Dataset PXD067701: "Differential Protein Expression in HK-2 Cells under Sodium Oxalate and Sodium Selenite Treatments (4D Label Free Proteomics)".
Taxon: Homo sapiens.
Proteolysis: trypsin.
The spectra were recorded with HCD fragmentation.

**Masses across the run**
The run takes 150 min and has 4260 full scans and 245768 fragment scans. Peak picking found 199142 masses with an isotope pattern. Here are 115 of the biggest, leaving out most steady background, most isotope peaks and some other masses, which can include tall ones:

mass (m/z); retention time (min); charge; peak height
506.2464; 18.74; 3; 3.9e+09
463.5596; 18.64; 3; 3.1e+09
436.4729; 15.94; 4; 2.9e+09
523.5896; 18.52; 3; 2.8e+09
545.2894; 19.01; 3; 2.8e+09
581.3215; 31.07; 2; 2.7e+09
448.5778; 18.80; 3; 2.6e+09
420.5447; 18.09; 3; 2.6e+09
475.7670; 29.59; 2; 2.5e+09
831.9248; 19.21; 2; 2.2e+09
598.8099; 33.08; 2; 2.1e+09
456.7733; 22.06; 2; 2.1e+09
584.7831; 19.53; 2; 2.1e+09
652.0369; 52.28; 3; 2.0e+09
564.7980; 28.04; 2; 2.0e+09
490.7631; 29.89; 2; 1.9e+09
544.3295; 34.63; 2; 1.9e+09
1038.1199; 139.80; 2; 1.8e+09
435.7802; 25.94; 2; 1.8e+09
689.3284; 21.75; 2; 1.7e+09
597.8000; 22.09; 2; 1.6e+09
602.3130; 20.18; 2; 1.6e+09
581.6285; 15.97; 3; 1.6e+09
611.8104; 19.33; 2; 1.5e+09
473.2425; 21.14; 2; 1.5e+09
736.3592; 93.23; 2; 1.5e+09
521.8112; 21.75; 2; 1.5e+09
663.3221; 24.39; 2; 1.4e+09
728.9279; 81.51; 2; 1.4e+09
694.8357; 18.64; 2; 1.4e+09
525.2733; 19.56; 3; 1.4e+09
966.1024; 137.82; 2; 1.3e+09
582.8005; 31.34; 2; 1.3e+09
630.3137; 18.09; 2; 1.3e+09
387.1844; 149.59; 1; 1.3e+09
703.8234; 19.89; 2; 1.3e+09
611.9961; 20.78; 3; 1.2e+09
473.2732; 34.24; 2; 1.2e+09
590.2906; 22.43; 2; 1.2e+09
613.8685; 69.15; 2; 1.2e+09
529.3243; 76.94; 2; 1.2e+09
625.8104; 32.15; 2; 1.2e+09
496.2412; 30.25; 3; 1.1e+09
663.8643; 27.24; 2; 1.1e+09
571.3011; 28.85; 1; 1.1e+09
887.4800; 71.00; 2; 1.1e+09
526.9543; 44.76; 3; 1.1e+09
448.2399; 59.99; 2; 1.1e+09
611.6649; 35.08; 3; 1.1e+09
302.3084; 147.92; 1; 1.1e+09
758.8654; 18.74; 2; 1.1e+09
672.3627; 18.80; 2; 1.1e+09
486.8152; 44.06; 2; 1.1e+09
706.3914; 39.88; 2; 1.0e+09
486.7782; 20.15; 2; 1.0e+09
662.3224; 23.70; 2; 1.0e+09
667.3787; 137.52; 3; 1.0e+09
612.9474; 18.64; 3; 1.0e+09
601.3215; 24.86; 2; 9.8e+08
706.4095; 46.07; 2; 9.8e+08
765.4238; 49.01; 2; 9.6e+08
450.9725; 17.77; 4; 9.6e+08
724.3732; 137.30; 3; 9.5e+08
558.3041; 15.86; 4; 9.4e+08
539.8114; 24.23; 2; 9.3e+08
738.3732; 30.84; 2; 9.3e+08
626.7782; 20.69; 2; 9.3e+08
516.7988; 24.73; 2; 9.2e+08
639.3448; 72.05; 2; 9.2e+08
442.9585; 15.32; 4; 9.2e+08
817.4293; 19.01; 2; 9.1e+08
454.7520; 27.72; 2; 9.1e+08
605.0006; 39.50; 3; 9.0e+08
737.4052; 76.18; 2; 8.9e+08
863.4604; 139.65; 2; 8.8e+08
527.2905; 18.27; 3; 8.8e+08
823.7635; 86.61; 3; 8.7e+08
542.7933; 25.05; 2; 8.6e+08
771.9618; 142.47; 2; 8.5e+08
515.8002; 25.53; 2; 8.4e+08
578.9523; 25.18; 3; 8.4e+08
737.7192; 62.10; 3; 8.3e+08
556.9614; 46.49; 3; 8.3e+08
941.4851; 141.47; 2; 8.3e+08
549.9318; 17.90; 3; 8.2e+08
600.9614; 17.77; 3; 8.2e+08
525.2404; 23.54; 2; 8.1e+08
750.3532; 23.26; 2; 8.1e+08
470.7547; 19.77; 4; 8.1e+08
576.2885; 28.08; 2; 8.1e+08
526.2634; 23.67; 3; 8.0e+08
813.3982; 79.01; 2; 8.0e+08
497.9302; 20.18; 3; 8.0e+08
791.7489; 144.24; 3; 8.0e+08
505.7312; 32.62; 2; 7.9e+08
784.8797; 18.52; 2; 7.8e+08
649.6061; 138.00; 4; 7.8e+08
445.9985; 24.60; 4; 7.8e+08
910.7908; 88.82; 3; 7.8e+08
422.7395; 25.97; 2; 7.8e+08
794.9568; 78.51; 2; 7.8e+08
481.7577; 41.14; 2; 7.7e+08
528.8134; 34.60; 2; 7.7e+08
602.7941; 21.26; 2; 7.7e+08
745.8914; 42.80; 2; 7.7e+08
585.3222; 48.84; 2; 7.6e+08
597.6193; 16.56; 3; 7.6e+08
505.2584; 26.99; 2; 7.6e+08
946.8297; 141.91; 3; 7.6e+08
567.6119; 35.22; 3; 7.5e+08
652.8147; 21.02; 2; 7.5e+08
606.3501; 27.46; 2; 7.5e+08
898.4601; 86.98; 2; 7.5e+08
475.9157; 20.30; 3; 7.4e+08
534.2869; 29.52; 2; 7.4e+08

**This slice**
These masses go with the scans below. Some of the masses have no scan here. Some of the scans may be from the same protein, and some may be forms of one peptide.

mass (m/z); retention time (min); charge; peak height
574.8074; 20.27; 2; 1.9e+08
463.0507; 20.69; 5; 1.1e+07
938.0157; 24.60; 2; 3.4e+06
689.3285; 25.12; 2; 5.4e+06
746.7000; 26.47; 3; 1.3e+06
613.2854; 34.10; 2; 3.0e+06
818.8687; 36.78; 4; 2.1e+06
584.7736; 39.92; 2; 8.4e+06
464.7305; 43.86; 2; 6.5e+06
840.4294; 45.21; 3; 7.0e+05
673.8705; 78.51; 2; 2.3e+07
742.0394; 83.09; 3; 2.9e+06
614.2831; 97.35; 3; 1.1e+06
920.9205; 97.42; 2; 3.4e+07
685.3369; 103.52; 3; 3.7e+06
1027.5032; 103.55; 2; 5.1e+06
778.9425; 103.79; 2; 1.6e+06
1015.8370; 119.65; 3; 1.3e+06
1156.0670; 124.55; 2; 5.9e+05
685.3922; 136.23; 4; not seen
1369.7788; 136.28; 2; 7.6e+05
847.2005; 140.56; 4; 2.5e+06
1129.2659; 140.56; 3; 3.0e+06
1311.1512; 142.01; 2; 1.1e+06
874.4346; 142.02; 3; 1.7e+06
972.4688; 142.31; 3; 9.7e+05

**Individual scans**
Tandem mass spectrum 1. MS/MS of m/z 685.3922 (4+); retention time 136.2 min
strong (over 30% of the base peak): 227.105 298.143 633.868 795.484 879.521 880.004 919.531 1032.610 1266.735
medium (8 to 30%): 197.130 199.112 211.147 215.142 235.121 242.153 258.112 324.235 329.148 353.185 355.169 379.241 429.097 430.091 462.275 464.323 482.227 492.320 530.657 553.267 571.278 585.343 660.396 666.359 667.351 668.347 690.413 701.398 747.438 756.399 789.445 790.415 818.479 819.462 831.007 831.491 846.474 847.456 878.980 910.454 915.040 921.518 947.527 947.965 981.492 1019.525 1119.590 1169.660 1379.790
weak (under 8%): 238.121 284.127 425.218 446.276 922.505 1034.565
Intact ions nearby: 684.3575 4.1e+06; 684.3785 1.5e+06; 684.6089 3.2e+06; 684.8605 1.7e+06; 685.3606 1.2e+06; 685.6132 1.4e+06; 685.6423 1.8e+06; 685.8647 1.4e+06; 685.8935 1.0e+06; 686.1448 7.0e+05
Suggested sequence: ELQEALPEAPAPLLPHITATSLLGTR
P(correct): 99%
Annotated peaks: 211.147: internal LP, 215.142: a2, 227.105: internal PE, 235.121: internal PH, 242.153: internal LQ, 258.112: internal QE, 298.143: internal PEA, 329.148: internal QEA, 353.185: b3-H2O, 446.276: y4, 482.227: b4-H2O, 492.320: internal PAPLL, 530.657: y15^3, 553.267: b5-H2O, 571.278: b5, 585.343: y11^2, 633.868: y12^2, 666.359: b6-H2O, 690.413: y13^2, 747.438: y7, 795.484: y15^2, 818.479: y8, 831.007: y16^2, 879.521: y17^2, 910.454: b8, 915.040: y18^2, 919.531: y9, 981.492: b9, 1032.610: y10, 1169.660: y11, 1266.735: y12, 1379.790: y13

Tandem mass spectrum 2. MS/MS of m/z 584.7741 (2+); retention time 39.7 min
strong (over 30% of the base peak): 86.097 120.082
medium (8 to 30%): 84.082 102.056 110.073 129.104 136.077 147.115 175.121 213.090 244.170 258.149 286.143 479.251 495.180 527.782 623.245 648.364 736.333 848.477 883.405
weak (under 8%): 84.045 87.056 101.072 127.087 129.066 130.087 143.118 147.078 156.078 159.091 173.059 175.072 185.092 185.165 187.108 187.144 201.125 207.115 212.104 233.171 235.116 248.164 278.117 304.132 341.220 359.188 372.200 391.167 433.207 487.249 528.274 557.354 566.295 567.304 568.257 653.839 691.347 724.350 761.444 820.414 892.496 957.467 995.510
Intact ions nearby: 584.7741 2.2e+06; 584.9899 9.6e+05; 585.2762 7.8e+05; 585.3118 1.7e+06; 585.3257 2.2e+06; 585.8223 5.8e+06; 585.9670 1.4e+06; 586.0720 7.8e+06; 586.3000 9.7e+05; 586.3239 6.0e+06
Suggested sequence: DGLFLQC(+57.02)C(+57.02)R
P(correct): 99%
Annotated peaks: 84.045: imm. Q-NH3, 86.097: imm. L/I, 101.072: imm. Q, 120.082: imm. F, 173.059: b2, 175.121: y1, 258.149: a3, 286.143: b3, 433.207: b4, 495.180: y3, 623.245: y4, 736.333: y5, 883.405: y6

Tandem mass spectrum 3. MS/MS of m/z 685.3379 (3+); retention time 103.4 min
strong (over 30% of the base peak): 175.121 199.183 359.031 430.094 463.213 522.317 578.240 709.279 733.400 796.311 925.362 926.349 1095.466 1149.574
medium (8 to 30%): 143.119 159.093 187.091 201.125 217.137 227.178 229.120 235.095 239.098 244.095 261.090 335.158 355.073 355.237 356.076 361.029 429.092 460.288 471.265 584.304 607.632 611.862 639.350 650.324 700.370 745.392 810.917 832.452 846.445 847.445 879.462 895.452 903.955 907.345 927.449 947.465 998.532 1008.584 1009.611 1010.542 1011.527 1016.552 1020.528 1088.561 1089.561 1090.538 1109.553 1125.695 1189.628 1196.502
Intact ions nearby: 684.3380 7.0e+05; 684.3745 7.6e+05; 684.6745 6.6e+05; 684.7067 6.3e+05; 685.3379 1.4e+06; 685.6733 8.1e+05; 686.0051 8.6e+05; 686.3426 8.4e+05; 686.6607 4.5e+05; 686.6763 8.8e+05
Suggested sequence: LLQFQDLTGIESMDQC(+57.02)R
P(correct): 99%
Annotated peaks: 175.121: y1, 199.183: a2, 227.178: b2, 335.158: y2, 355.237: b3, 463.213: y3, 578.240: y4, 709.279: y5, 745.392: b6, 796.311: y6, 907.345: y7-H2O, 925.362: y7, 998.532: b9-H2O, 1016.552: b9, 1095.466: y9, 1196.502: y10

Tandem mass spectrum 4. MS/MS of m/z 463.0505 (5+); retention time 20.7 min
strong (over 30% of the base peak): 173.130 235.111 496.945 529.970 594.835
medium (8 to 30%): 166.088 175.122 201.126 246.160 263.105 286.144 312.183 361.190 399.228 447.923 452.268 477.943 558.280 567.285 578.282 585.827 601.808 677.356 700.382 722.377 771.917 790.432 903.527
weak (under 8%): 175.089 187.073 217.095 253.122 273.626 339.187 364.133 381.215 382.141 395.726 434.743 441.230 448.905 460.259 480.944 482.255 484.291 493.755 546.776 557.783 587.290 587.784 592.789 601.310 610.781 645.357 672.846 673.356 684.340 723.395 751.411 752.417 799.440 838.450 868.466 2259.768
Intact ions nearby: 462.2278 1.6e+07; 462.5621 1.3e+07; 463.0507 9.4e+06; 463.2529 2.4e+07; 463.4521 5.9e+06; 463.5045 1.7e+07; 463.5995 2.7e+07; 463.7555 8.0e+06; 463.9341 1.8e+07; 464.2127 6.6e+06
Suggested sequence: LDRDSLVHSSPHVALSHVDAR
P(correct): 90%
Annotated peaks: 175.122: y1, 201.126: a2, 246.160: y2, 361.190: y3, 399.228: y7^2, 434.743: y8^2, 448.905: b12^3, 460.259: y4, 546.776: b10-H2O^2, 587.290: b5, 672.846: b12^2, 684.340: y6, 700.382: b6, 722.377: b13^2, 799.440: b7, 868.466: y8

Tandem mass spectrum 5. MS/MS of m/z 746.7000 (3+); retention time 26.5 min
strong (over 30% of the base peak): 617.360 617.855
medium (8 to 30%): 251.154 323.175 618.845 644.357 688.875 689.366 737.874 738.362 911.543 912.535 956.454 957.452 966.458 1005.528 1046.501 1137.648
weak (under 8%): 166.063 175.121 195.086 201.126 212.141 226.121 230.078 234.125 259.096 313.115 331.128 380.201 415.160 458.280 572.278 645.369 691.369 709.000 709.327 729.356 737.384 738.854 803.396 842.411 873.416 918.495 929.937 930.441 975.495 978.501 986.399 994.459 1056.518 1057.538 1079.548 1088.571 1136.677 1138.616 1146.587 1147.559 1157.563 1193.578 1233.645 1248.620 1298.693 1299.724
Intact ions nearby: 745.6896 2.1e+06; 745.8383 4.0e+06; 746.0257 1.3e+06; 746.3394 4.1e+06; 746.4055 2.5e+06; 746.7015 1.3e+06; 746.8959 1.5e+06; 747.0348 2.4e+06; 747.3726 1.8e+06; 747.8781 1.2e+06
Suggested sequence: IHEISC(+57.02)GAHSTQC(+57.02)IPVSWR
P(correct): 90%
Annotated peaks: 175.121: y1, 251.154: b2, 380.201: b3, 644.357: y5, 709.000: y18^3, 873.416: y15^2, 929.937: y16^2, 930.441: b17-H2O^2, 994.459: y17^2, 1146.587: y9

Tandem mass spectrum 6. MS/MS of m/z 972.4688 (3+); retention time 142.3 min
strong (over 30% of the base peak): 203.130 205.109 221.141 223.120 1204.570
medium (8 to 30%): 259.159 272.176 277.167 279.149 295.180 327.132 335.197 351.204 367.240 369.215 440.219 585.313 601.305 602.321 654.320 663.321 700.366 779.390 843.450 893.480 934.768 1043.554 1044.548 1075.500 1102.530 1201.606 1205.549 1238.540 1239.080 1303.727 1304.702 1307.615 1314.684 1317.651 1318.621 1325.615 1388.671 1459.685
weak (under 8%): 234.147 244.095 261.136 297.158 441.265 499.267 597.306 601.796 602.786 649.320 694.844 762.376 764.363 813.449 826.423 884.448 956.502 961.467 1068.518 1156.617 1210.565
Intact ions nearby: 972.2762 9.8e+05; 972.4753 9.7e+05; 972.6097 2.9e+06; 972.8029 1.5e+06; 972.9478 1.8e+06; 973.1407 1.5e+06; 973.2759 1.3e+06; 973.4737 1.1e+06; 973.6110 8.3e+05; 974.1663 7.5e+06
Suggested sequence: LPGGN(+0.98)GPSVLSDETMAAIC(+57.02)C(+57.02)ALHEVTSK
P(correct): 75%
Could also be: something unlisted (25%)
Annotated peaks: 234.147: y2, 335.197: y3, 440.219: b5, 602.786: y10^2, 663.321: b8-H2O, 694.844: y12^2, 700.366: y6, 762.376: b9-H2O, 813.449: y7, 893.480: b10, 934.768: y27^3, 1068.518: y19^2, 1204.570: y10, 1307.615: b14-H2O, 1317.651: y11, 1325.615: b14, 1388.671: y12, 1459.685: y13

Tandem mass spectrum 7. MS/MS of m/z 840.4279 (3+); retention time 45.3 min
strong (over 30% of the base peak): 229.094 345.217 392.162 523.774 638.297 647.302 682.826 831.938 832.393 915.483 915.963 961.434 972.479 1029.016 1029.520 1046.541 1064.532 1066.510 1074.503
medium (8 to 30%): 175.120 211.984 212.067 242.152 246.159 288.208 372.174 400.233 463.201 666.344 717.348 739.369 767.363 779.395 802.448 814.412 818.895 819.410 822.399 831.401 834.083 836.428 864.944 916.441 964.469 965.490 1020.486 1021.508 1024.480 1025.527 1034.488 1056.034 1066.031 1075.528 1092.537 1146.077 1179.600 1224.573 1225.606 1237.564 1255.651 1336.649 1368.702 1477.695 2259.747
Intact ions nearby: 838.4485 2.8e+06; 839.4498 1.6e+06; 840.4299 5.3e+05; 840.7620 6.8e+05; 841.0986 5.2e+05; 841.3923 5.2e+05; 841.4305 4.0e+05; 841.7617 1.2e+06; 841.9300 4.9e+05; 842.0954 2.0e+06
Suggested sequence: NNYALNTTATYAEPYRPIQYR
P(correct): 90%
Annotated peaks: 175.120: y1, 212.067: b2-NH3, 229.094: b2, 392.162: b3, 463.201: b4, 814.412: y13^2, 864.944: y14^2, 972.479: y16^2, 1029.016: y17^2, 1029.520: y17^2 iso1, 1056.034: y18-NH3^2, 1064.532: y18^2, 1146.077: y19^2

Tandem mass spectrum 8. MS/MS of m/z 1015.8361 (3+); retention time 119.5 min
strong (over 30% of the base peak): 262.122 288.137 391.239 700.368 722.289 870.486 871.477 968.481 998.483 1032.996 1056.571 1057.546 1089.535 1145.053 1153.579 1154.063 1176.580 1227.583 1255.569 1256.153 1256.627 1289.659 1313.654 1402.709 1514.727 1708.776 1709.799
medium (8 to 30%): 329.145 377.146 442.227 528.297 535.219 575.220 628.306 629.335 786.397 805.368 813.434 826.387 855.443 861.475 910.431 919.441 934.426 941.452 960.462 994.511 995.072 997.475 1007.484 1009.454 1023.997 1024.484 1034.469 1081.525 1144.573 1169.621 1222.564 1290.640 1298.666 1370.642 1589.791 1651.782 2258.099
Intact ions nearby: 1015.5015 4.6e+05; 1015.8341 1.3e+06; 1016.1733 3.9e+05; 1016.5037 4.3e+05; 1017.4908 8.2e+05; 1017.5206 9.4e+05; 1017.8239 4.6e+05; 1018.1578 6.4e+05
Suggested sequence: GTFNDGFQ(+0.98)IEVQGHTDELWGLATHPFK
P(correct): 45%
Could also be: GTFNDGFQIEVQGHTDELWGLATHPFK at M+1 (40%); GTFN(+0.98)DGFQIEVQGHTDELWGLATHPFK (10%)
Annotated peaks (best match): 288.137: b3-H2O, 391.239: y3, 528.297: y4, 535.219: b5, 575.220: b6-NH3, 629.335: y5, 700.368: y6, 722.289: b7-NH3, 870.486: y8, 910.431: y16-NH3^2, 968.481: y17^2, 1023.997: y18-H2O^2, 1024.484: y18-NH3^2, 1032.996: y18^2, 1056.571: y9, 1089.535: y19^2, 1145.053: y20-H2O^2, 1154.063: y20^2, 1169.621: y10, 1227.583: y21^2, 1298.666: y11, 1313.654: y23^2, 1370.642: y24^2, 1514.727: y13, 1651.782: y14

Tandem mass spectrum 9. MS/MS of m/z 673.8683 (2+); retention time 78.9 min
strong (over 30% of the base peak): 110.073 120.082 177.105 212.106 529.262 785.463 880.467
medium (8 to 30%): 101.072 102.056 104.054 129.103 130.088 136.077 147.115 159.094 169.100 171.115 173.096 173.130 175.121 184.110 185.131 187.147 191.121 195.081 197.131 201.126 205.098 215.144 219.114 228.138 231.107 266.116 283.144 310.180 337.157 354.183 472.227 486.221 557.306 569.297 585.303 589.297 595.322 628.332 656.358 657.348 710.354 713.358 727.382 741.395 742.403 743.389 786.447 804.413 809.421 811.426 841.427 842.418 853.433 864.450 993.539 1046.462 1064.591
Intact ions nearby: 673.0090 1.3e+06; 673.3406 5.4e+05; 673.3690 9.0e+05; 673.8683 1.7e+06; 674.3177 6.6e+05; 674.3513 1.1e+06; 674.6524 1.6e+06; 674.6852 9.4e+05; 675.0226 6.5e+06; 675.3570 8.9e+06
Suggested sequence: NPAAIAVDWVYK
P(correct): 99%
Annotated peaks: 129.103: y1-H2O, 130.088: y1-NH3, 136.077: imm. Y, 147.115: y1, 159.094: imm. W, 184.110: a2, 195.081: b2-NH3, 212.106: b2, 266.116: b3-NH3, 283.144: b3, 310.180: y2, 337.157: b4-NH3, 354.183: b4, 472.227: internal AVDW, 595.322: y4, 710.354: y5, 809.421: y6, 880.467: y7, 993.539: y8, 1064.591: y9

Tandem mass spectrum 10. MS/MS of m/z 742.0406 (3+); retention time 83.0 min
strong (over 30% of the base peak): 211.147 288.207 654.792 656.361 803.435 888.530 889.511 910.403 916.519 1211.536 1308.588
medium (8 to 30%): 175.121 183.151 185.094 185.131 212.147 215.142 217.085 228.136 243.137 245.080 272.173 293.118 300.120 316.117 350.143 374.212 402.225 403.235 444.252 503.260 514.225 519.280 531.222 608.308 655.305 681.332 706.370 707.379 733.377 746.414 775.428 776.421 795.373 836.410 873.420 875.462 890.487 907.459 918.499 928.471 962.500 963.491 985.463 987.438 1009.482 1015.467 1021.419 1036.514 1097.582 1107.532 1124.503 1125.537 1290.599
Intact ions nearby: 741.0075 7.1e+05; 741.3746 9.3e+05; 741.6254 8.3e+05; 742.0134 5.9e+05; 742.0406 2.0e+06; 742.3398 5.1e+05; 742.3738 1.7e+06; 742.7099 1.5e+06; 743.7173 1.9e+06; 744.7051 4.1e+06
Suggested sequence: GRPITMFIPSDVDNYDDIR
P(correct): 99%
Annotated peaks: 175.121: y1, 183.151: internal PI-CO, 185.094: internal PS, 211.147: internal PI, 215.142: internal IT, 288.207: y2, 300.120: internal PSD, 402.225: b7^2, 403.235: y3, 514.225: internal PSDVD, 654.792: y11^2, 656.361: b6, 681.332: y5, 706.370: b13-H2O^2, 795.373: y6, 803.435: b7, 888.530: a8, 910.403: y7, 916.519: b8, 1124.503: y9, 1211.536: y10, 1308.588: y11

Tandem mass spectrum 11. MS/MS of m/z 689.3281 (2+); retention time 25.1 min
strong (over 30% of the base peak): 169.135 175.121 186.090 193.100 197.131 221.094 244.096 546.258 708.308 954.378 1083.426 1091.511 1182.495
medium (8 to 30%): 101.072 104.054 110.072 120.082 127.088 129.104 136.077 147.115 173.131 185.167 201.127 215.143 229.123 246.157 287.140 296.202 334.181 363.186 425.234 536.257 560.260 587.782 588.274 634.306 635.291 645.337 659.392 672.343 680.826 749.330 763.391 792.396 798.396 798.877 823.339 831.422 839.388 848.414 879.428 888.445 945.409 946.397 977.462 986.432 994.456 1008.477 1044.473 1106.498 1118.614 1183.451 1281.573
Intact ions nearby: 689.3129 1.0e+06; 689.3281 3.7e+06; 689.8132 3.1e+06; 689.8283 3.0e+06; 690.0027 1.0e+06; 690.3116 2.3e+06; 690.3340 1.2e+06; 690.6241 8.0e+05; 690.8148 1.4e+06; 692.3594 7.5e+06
Suggested sequence: ANTPDSGC(+57.02)VLGMR
P(correct): 99%
Annotated peaks: 104.054: imm. M, 175.121: y1, 186.090: b2, 287.140: b3, 363.186: y3, 546.258: y10^2, 587.782: y11-H2O^2, 588.274: y11-NH3^2, 792.396: y7, 879.428: y8, 994.456: y9, 1091.511: y10

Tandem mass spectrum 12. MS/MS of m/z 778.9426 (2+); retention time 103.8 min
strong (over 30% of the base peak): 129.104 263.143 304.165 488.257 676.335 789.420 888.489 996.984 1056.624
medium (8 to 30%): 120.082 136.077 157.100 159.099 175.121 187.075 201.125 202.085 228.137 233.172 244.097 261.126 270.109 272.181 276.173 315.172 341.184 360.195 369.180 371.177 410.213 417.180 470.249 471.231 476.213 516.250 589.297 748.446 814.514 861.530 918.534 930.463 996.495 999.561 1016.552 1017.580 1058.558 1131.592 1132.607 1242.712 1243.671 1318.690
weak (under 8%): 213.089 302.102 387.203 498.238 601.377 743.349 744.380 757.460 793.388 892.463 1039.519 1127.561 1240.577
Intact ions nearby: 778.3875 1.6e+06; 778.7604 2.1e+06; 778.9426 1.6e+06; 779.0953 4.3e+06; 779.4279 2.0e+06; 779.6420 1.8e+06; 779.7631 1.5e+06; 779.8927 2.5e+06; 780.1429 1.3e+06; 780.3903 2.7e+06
Suggested sequence: SNLWGGQGLLGVSIR
P(correct): 55%
Could also be: something unlisted (45%)
Annotated peaks: 175.121: y1, 202.085: b2, 315.172: b3, 743.349: b7, 814.514: y8, 1056.624: y11, 1242.712: y12

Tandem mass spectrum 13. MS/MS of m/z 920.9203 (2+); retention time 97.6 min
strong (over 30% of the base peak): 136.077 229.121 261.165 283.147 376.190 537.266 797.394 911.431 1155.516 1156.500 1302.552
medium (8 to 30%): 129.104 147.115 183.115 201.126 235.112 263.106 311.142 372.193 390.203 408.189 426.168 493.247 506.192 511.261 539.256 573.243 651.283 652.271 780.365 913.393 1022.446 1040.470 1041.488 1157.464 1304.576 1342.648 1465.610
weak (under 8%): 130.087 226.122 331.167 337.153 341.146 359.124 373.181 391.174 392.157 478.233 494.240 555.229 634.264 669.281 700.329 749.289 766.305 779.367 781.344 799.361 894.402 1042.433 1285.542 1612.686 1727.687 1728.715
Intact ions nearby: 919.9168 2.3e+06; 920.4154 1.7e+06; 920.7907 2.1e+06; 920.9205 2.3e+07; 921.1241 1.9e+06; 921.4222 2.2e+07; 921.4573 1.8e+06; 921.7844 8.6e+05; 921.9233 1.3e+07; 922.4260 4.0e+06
Suggested sequence: IDFYFDENPYFENK
P(correct): 99%
Annotated peaks: 129.104: y1-H2O, 130.087: y1-NH3, 136.077: imm. Y, 147.115: y1, 201.126: a2, 229.121: b2, 263.106: internal DF, 283.147: internal FY-CO, 311.142: internal FY, 341.146: internal ENP, 359.124: internal DEN, 372.193: y3-H2O, 373.181: y3-NH3, 376.190: b3, 390.203: y3, 426.168: internal DFY, 506.192: internal FDEN, 511.261: a4, 537.266: y4, 539.256: b4, 651.283: internal PYFEN, 700.329: y5, 779.367: y6-H2O, 780.365: y6-NH3, 797.394: y6, 894.402: y7-NH3, 911.431: y7, 1022.446: y8-H2O, 1040.470: y8, 1155.516: y9, 1285.542: y10-NH3, 1302.552: y10, 1304.576: b10, 1465.610: y11, 1612.686: y12

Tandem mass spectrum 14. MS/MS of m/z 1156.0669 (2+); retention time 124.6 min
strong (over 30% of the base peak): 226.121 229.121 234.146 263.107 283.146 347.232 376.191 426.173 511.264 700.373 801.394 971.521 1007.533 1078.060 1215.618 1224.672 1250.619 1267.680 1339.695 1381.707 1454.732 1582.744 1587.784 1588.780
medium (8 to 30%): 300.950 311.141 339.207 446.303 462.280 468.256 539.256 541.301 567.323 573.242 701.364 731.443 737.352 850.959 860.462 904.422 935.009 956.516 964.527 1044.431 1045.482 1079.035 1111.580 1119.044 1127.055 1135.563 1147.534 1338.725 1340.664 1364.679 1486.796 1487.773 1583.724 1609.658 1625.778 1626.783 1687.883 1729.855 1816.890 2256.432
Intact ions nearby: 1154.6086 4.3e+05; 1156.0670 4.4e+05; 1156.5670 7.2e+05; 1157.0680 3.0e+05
Relative to scan 13, this peptide measures about 470.29 Da heavier. Shared peaks include that scan's b2, b3 and b4. Shifted by that mass: that scan's y6 to 1267.680 (y10 here), y7 to 1381.707 (y11 here), y9 to 1625.778 (y13 here).
Suggested sequence: IDFYFDENPYFENK(+43.01)VLSK
P(correct): 90%
Annotated peaks: 229.121: b2, 234.146: y2, 347.232: y3, 376.191: b3, 446.303: y4, 539.256: b4, 573.242: internal DFYF, 731.443: y6, 1007.533: y8, 1044.431: b8, 1147.534: p-NH3^2, 1250.619: y10-NH3, 1267.680: y10, 1364.679: y11-NH3, 1381.707: y11, 1625.778: y13, 1626.783: y13 iso1

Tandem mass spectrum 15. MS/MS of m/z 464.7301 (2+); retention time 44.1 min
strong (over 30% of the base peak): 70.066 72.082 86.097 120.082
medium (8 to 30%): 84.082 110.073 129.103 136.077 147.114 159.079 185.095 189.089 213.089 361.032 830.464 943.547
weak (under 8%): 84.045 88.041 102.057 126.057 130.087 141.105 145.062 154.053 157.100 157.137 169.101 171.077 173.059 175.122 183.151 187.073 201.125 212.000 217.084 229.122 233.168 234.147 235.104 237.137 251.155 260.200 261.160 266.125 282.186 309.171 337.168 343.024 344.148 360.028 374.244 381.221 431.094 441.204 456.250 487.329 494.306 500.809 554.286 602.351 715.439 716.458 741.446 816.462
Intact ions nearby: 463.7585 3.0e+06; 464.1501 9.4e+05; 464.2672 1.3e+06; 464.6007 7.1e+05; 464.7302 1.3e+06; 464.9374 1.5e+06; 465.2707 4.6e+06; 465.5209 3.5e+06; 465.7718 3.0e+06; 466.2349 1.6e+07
Suggested sequence: DGDFIFSK
P(correct): 50%
Could also be: something unlisted (50%)
Annotated peaks: 84.082: imm. K-NH3, 86.097: imm. L/I, 88.041: a1, 120.082: imm. F, 129.103: y1-H2O, 130.087: y1-NH3, 145.062: a2, 147.114: y1, 173.059: b2, 234.147: y2, 494.306: y4

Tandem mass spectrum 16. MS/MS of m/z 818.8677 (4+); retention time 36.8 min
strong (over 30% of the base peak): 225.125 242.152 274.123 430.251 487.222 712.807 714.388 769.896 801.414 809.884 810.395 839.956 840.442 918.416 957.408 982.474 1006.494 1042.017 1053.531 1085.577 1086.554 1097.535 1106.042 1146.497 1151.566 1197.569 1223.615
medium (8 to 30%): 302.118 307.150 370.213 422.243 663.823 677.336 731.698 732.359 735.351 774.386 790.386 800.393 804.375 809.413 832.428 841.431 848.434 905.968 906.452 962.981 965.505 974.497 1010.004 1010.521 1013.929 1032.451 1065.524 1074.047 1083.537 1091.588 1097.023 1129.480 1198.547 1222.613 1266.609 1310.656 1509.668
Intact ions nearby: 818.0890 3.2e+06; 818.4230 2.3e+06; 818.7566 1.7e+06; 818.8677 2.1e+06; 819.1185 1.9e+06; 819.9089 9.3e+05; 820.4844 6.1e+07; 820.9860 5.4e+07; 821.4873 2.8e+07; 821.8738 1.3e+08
Suggested sequence: DWSDEPLKEC(+57.02)HINEC(+57.02)LVNNGGC(+57.02)SHIC(+57.02)K at M+1
P(correct): 60%
Could also be: something unlisted (40%)
Annotated peaks: 274.123: a2, 302.118: b2, 307.150: y2, 957.408: b15^2, 1032.451: y9, 1146.497: y10

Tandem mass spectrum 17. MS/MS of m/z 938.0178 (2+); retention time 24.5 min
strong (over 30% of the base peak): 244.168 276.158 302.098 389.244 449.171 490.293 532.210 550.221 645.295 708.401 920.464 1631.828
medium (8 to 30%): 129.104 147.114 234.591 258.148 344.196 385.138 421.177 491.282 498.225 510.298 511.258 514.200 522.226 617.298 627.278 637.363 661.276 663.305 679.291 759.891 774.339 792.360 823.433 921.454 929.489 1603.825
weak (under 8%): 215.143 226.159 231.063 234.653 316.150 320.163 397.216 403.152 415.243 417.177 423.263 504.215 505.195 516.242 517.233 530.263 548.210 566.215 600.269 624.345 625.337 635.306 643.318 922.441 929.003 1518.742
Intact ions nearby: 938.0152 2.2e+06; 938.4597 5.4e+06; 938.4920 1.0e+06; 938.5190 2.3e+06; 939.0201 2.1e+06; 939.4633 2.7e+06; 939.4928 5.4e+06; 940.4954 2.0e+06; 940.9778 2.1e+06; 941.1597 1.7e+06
Suggested sequence: RPPPALGPEETSASAGLPK
P(correct): 55%
Could also be: something unlisted (45%)
Annotated peaks: 129.104: y1-H2O, 147.114: y1, 226.159: y2-H2O, 244.168: y2, 759.891: b16^2, 929.003: p-H2O^2, 929.489: p-NH3^2

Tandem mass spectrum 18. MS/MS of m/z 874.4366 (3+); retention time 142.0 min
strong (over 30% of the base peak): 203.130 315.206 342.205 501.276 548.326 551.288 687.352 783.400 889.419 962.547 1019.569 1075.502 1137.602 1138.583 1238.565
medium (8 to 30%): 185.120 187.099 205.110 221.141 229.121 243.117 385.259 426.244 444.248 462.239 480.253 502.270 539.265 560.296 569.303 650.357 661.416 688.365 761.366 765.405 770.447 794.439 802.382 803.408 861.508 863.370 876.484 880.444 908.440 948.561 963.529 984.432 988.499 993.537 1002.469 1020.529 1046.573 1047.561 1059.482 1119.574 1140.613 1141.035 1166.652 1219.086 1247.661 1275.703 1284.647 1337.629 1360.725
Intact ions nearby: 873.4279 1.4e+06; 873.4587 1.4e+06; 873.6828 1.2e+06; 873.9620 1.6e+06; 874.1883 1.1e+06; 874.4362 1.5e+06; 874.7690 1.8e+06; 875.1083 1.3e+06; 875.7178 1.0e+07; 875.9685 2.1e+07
Suggested sequence: EPASIAVDPLSGFVYWSDWGEPAK
P(correct): 99%
Annotated peaks: 315.206: y3, 426.244: y4-H2O, 444.248: y4, 480.253: b5-H2O, 501.276: y5, 502.270: internal PLSGF, 551.288: b6-H2O, 569.303: b6, 650.357: b7-H2O, 687.352: y6, 783.400: b8, 802.382: y7, 880.444: b9, 889.419: y8, 993.537: b10, 1075.502: y9, 1119.574: b12-H2O, 1137.602: b12, 1238.565: y10, 1284.647: b13, 1337.629: y11

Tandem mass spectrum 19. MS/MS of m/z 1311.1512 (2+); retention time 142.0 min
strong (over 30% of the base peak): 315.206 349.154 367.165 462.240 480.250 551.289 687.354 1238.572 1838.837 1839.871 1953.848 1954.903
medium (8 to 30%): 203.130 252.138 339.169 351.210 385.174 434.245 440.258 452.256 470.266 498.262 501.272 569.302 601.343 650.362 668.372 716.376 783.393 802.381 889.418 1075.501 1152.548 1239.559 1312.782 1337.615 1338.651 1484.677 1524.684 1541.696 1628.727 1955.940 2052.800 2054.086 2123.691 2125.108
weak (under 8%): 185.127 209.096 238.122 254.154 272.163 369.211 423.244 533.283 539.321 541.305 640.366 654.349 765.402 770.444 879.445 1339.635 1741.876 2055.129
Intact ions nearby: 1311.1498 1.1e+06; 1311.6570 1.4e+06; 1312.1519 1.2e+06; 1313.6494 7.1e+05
Same neutral mass as scan 18, at another charge and at about the same time. Shared peaks include scan 18's y3, y5, y6, y7, y8, y9, y10 and y11.
Suggested sequence: EPASIAVDPLSGFVYWSDWGEPAK
P(correct): 99%
Annotated peaks: 209.096: b2-H2O, 254.154: internal ASI-H2O, 272.163: internal ASI, 315.206: y3, 367.165: b4-H2O, 385.174: b4, 440.258: internal PASIA, 470.266: a5, 480.250: b5-H2O, 498.262: b5, 501.272: y5, 539.321: internal PASIAV, 541.305: a6, 551.289: b6-H2O, 569.302: b6, 601.343: internal PLSGFV, 650.362: b7-H2O, 668.372: b7, 687.354: y6, 783.393: b8, 802.381: y7, 889.418: y8, 1075.501: y9, 1238.572: y10, 1337.615: y11, 1484.677: y12, 1524.684: y13-NH3, 1541.696: y13, 1628.727: y14, 1741.876: y15

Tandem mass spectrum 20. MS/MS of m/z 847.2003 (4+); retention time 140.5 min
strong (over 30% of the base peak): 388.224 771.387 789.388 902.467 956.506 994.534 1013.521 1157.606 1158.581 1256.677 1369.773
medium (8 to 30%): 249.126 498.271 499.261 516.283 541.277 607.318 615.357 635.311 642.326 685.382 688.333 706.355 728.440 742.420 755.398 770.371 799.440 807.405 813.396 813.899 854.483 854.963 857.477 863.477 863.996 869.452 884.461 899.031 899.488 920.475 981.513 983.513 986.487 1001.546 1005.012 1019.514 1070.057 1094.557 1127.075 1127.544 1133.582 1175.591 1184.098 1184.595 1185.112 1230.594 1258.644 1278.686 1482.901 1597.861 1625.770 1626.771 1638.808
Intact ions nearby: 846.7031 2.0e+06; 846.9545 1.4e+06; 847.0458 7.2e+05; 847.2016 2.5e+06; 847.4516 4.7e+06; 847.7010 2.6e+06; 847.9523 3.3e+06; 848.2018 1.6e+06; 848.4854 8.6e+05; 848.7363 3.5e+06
Suggested sequence: FTGSELATLVNNLNDAQDIIVYHELVQPSGK
P(correct): 99%
Annotated peaks: 249.126: b2, 388.224: y4, 498.271: y5-H2O, 499.261: y5-NH3, 516.283: y5, 607.318: a6, 615.357: y6, 635.311: b6, 685.382: y12^2, 688.333: b7-H2O, 706.355: b7, 728.440: y7, 789.388: b8-H2O, 799.440: y14^2, 807.405: b8, 854.963: y15-NH3^2, 857.477: y8, 863.477: y15^2, 902.467: b9-H2O, 920.475: b9, 956.506: y17^2, 994.534: y9, 1001.546: b10-H2O, 1005.012: y18-NH3^2, 1013.521: y18^2, 1070.057: y19^2, 1127.075: y20^2, 1133.582: b11, 1157.606: y10, 1175.591: y21-NH3^2, 1184.098: y21^2, 1184.595: y21^2 iso1, 1230.594: b12-NH3, 1256.677: y11, 1369.773: y12, 1597.861: y14

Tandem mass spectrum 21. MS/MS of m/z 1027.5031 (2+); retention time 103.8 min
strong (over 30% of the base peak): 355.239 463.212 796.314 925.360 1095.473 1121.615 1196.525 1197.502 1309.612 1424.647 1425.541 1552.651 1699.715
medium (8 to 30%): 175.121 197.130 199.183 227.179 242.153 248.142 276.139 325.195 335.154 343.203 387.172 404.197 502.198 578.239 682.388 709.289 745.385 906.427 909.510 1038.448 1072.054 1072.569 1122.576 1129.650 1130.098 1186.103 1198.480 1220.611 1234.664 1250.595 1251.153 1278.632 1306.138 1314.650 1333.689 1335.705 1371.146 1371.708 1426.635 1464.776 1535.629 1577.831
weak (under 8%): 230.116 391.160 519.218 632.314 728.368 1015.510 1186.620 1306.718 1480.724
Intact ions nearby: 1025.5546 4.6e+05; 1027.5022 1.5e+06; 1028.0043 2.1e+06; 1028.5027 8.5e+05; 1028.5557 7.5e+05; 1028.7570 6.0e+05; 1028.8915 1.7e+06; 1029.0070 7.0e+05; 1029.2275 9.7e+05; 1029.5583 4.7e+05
The same neutral mass as scan 3, in a different charge state and at about the same time. Recurring here: that scan's y2, y3, y4, y5, y6, y7, y9 and y10.
Suggested sequence: LLQFQDLTGIESMDQC(+57.02)R
P(correct): 99%
Annotated peaks: 175.121: y1, 199.183: a2, 227.179: b2, 242.153: internal LQ, 248.142: internal QF-CO, 276.139: internal QF, 335.154: y2, 355.239: b3, 404.197: internal QFQ, 463.212: y3, 578.239: y4, 709.289: y5, 728.368: b6-NH3, 745.385: b6, 796.314: y6, 925.360: y7, 1038.448: y8, 1095.473: y9, 1129.650: b10, 1196.525: y10, 1309.612: y11, 1424.647: y12, 1535.629: y13-NH3

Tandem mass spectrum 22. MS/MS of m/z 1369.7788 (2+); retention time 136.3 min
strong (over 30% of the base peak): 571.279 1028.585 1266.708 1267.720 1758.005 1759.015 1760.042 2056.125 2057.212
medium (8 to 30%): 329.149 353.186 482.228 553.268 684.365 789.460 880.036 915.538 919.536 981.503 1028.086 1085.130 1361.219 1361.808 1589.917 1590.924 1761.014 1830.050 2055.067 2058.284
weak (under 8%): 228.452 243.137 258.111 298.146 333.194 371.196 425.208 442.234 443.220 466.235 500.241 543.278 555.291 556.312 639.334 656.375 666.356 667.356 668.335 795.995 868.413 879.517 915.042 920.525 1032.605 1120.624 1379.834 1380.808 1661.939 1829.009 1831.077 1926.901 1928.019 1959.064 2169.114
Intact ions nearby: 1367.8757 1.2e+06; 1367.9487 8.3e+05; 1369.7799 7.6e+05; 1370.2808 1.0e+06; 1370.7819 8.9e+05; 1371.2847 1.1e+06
Same neutral mass as scan 1, at another charge and at about the same time. Shared peaks include scan 1's b5, b9, y9, y10, y12, y17^2 and y18^2.
Suggested sequence: ELQEALPEAPAPLLPHITATSLLGTR
P(correct): 90%
Annotated peaks: 243.137: b2, 329.149: internal QEA, 333.194: y3, 353.186: b3-H2O, 371.196: b3, 442.234: internal LQEA, 466.235: internal PEAPA, 482.228: b4-H2O, 500.241: b4, 543.278: a5, 553.268: b5-H2O, 571.279: b5, 666.356: b6-H2O, 684.365: b6, 879.517: y17^2, 915.042: y18^2, 919.536: y9, 981.503: b9, 1028.086: y20^2, 1032.605: y10, 1266.708: y12, 1267.720: y12 iso1, 1361.219: p-NH3^2, 1361.808: y13-H2O, 1379.834: y13, 1589.917: y15, 1590.924: y15 iso1, 1758.005: y17

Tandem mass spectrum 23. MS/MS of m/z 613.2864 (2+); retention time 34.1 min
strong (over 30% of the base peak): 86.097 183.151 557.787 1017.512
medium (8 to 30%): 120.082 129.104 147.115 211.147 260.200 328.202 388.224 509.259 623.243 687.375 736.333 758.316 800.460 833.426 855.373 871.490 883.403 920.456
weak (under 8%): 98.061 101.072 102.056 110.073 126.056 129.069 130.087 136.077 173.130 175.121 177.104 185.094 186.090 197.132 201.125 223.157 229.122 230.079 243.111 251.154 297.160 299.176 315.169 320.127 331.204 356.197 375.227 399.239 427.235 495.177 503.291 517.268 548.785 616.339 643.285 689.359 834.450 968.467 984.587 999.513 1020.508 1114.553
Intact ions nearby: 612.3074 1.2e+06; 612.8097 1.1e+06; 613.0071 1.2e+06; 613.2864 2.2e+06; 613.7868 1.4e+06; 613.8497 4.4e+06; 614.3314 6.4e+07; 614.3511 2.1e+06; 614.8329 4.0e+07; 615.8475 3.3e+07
Against scan 2, the neutral mass is about 57.02 Da heavier. Recurring here: that scan's y1, y3, y4, y5 and y6. Shifted by that mass: scan 2's b2 to 230.079 (b3 here).
Suggested sequence: GDGLFLQC(+57.02)C(+57.02)R
P(correct): 85%
Could also be: something unlisted (15%)
Annotated peaks: 86.097: imm. L/I, 101.072: imm. Q, 120.082: imm. F, 175.121: y1, 230.079: b3, 495.177: y3, 623.243: y4, 736.333: y5, 883.403: y6

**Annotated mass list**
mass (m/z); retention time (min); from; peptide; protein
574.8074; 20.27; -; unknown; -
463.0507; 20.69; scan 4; LDRDSLVHSSPHVALSHVDAR; PTGFRN
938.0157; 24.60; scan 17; RPPPALGPEETSASAGLPK (uncertain); SET, if the peptide is right
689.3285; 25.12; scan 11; ANTPDSGC(+57.02)VLGMR; PFKM
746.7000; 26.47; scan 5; IHEISC(+57.02)GAHSTQC(+57.02)IPVSWR; VLDLR
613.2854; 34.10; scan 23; GDGLFLQC(+57.02)C(+57.02)R; IDH3G
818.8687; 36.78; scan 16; DWSDEPLKEC(+57.02)HINEC(+57.02)LVNNGGC(+57.02)SHIC(+57.02)K at M+1 (uncertain); VLDLR, if the peptide is right
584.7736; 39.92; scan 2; DGLFLQC(+57.02)C(+57.02)R; IDH3G
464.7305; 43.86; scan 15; DGDFIFSK (uncertain); PTGFRN, if the peptide is right
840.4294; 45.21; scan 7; NNYALNTTATYAEPYRPIQYR; PKP4
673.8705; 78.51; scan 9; NPAAIAVDWVYK; VLDLR
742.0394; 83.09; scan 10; GRPITMFIPSDVDNYDDIR; EML4
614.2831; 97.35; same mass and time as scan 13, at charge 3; IDFYFDENPYFENK; SET (or a close relative)
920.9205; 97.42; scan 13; IDFYFDENPYFENK; SET (or a close relative)
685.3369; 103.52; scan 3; LLQFQDLTGIESMDQC(+57.02)R; FAF2
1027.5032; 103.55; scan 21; LLQFQDLTGIESMDQC(+57.02)R; FAF2
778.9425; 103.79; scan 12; SNLWGGQGLLGVSIR (uncertain); GORASP2, if the peptide is right
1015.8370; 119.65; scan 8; GTFNDGFQ(+0.98)IEVQGHTDELWGLATHPFK (modification uncertain); EML4
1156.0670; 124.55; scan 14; IDFYFDENPYFENK(+43.01)VLSK; SET
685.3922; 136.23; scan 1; ELQEALPEAPAPLLPHITATSLLGTR; BCL2L13
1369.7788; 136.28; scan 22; ELQEALPEAPAPLLPHITATSLLGTR; BCL2L13
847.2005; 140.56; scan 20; FTGSELATLVNNLNDAQDIIVYHELVQPSGK; VLDLR
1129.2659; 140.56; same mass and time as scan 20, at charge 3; FTGSELATLVNNLNDAQDIIVYHELVQPSGK; VLDLR
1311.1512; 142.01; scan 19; EPASIAVDPLSGFVYWSDWGEPAK; VLDLR
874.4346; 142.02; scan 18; EPASIAVDPLSGFVYWSDWGEPAK; VLDLR
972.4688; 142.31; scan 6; LPGGN(+0.98)GPSVLSDETMAAIC(+57.02)C(+57.02)ALHEVTSK (uncertain); PKP4, if the peptide is right

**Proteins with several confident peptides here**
- Scans 2 and 23: 2 peptides of Isocitrate dehydrogenase [NAD] subunit gamma, mitochondrial (IDH3G, P51553). These scans cover residues 228-237 of its 393 residues.
- Scans 5, 9, 18, 19 and 20: 4 peptides of Very low-density lipoprotein receptor (VLDLR, P98155). These scans cover residues 115-133, 514-525, 557-580 and 673-703 of its 873 residues. Scan 16 may belong here too.
- Scans 8 and 10: 2 peptides of Echinoderm microtubule-associated protein-like 4 (EML4, Q9HC35). These scans cover residues 233-251 and 578-604 of its 981 residues.
- Scans 13 and 14: 2 peptides of Protein SET (SET, Q01105). These scans cover residues 137-154 of its 290 residues. 1 of the peptides could also come from a close relative. Scan 17 may belong here too.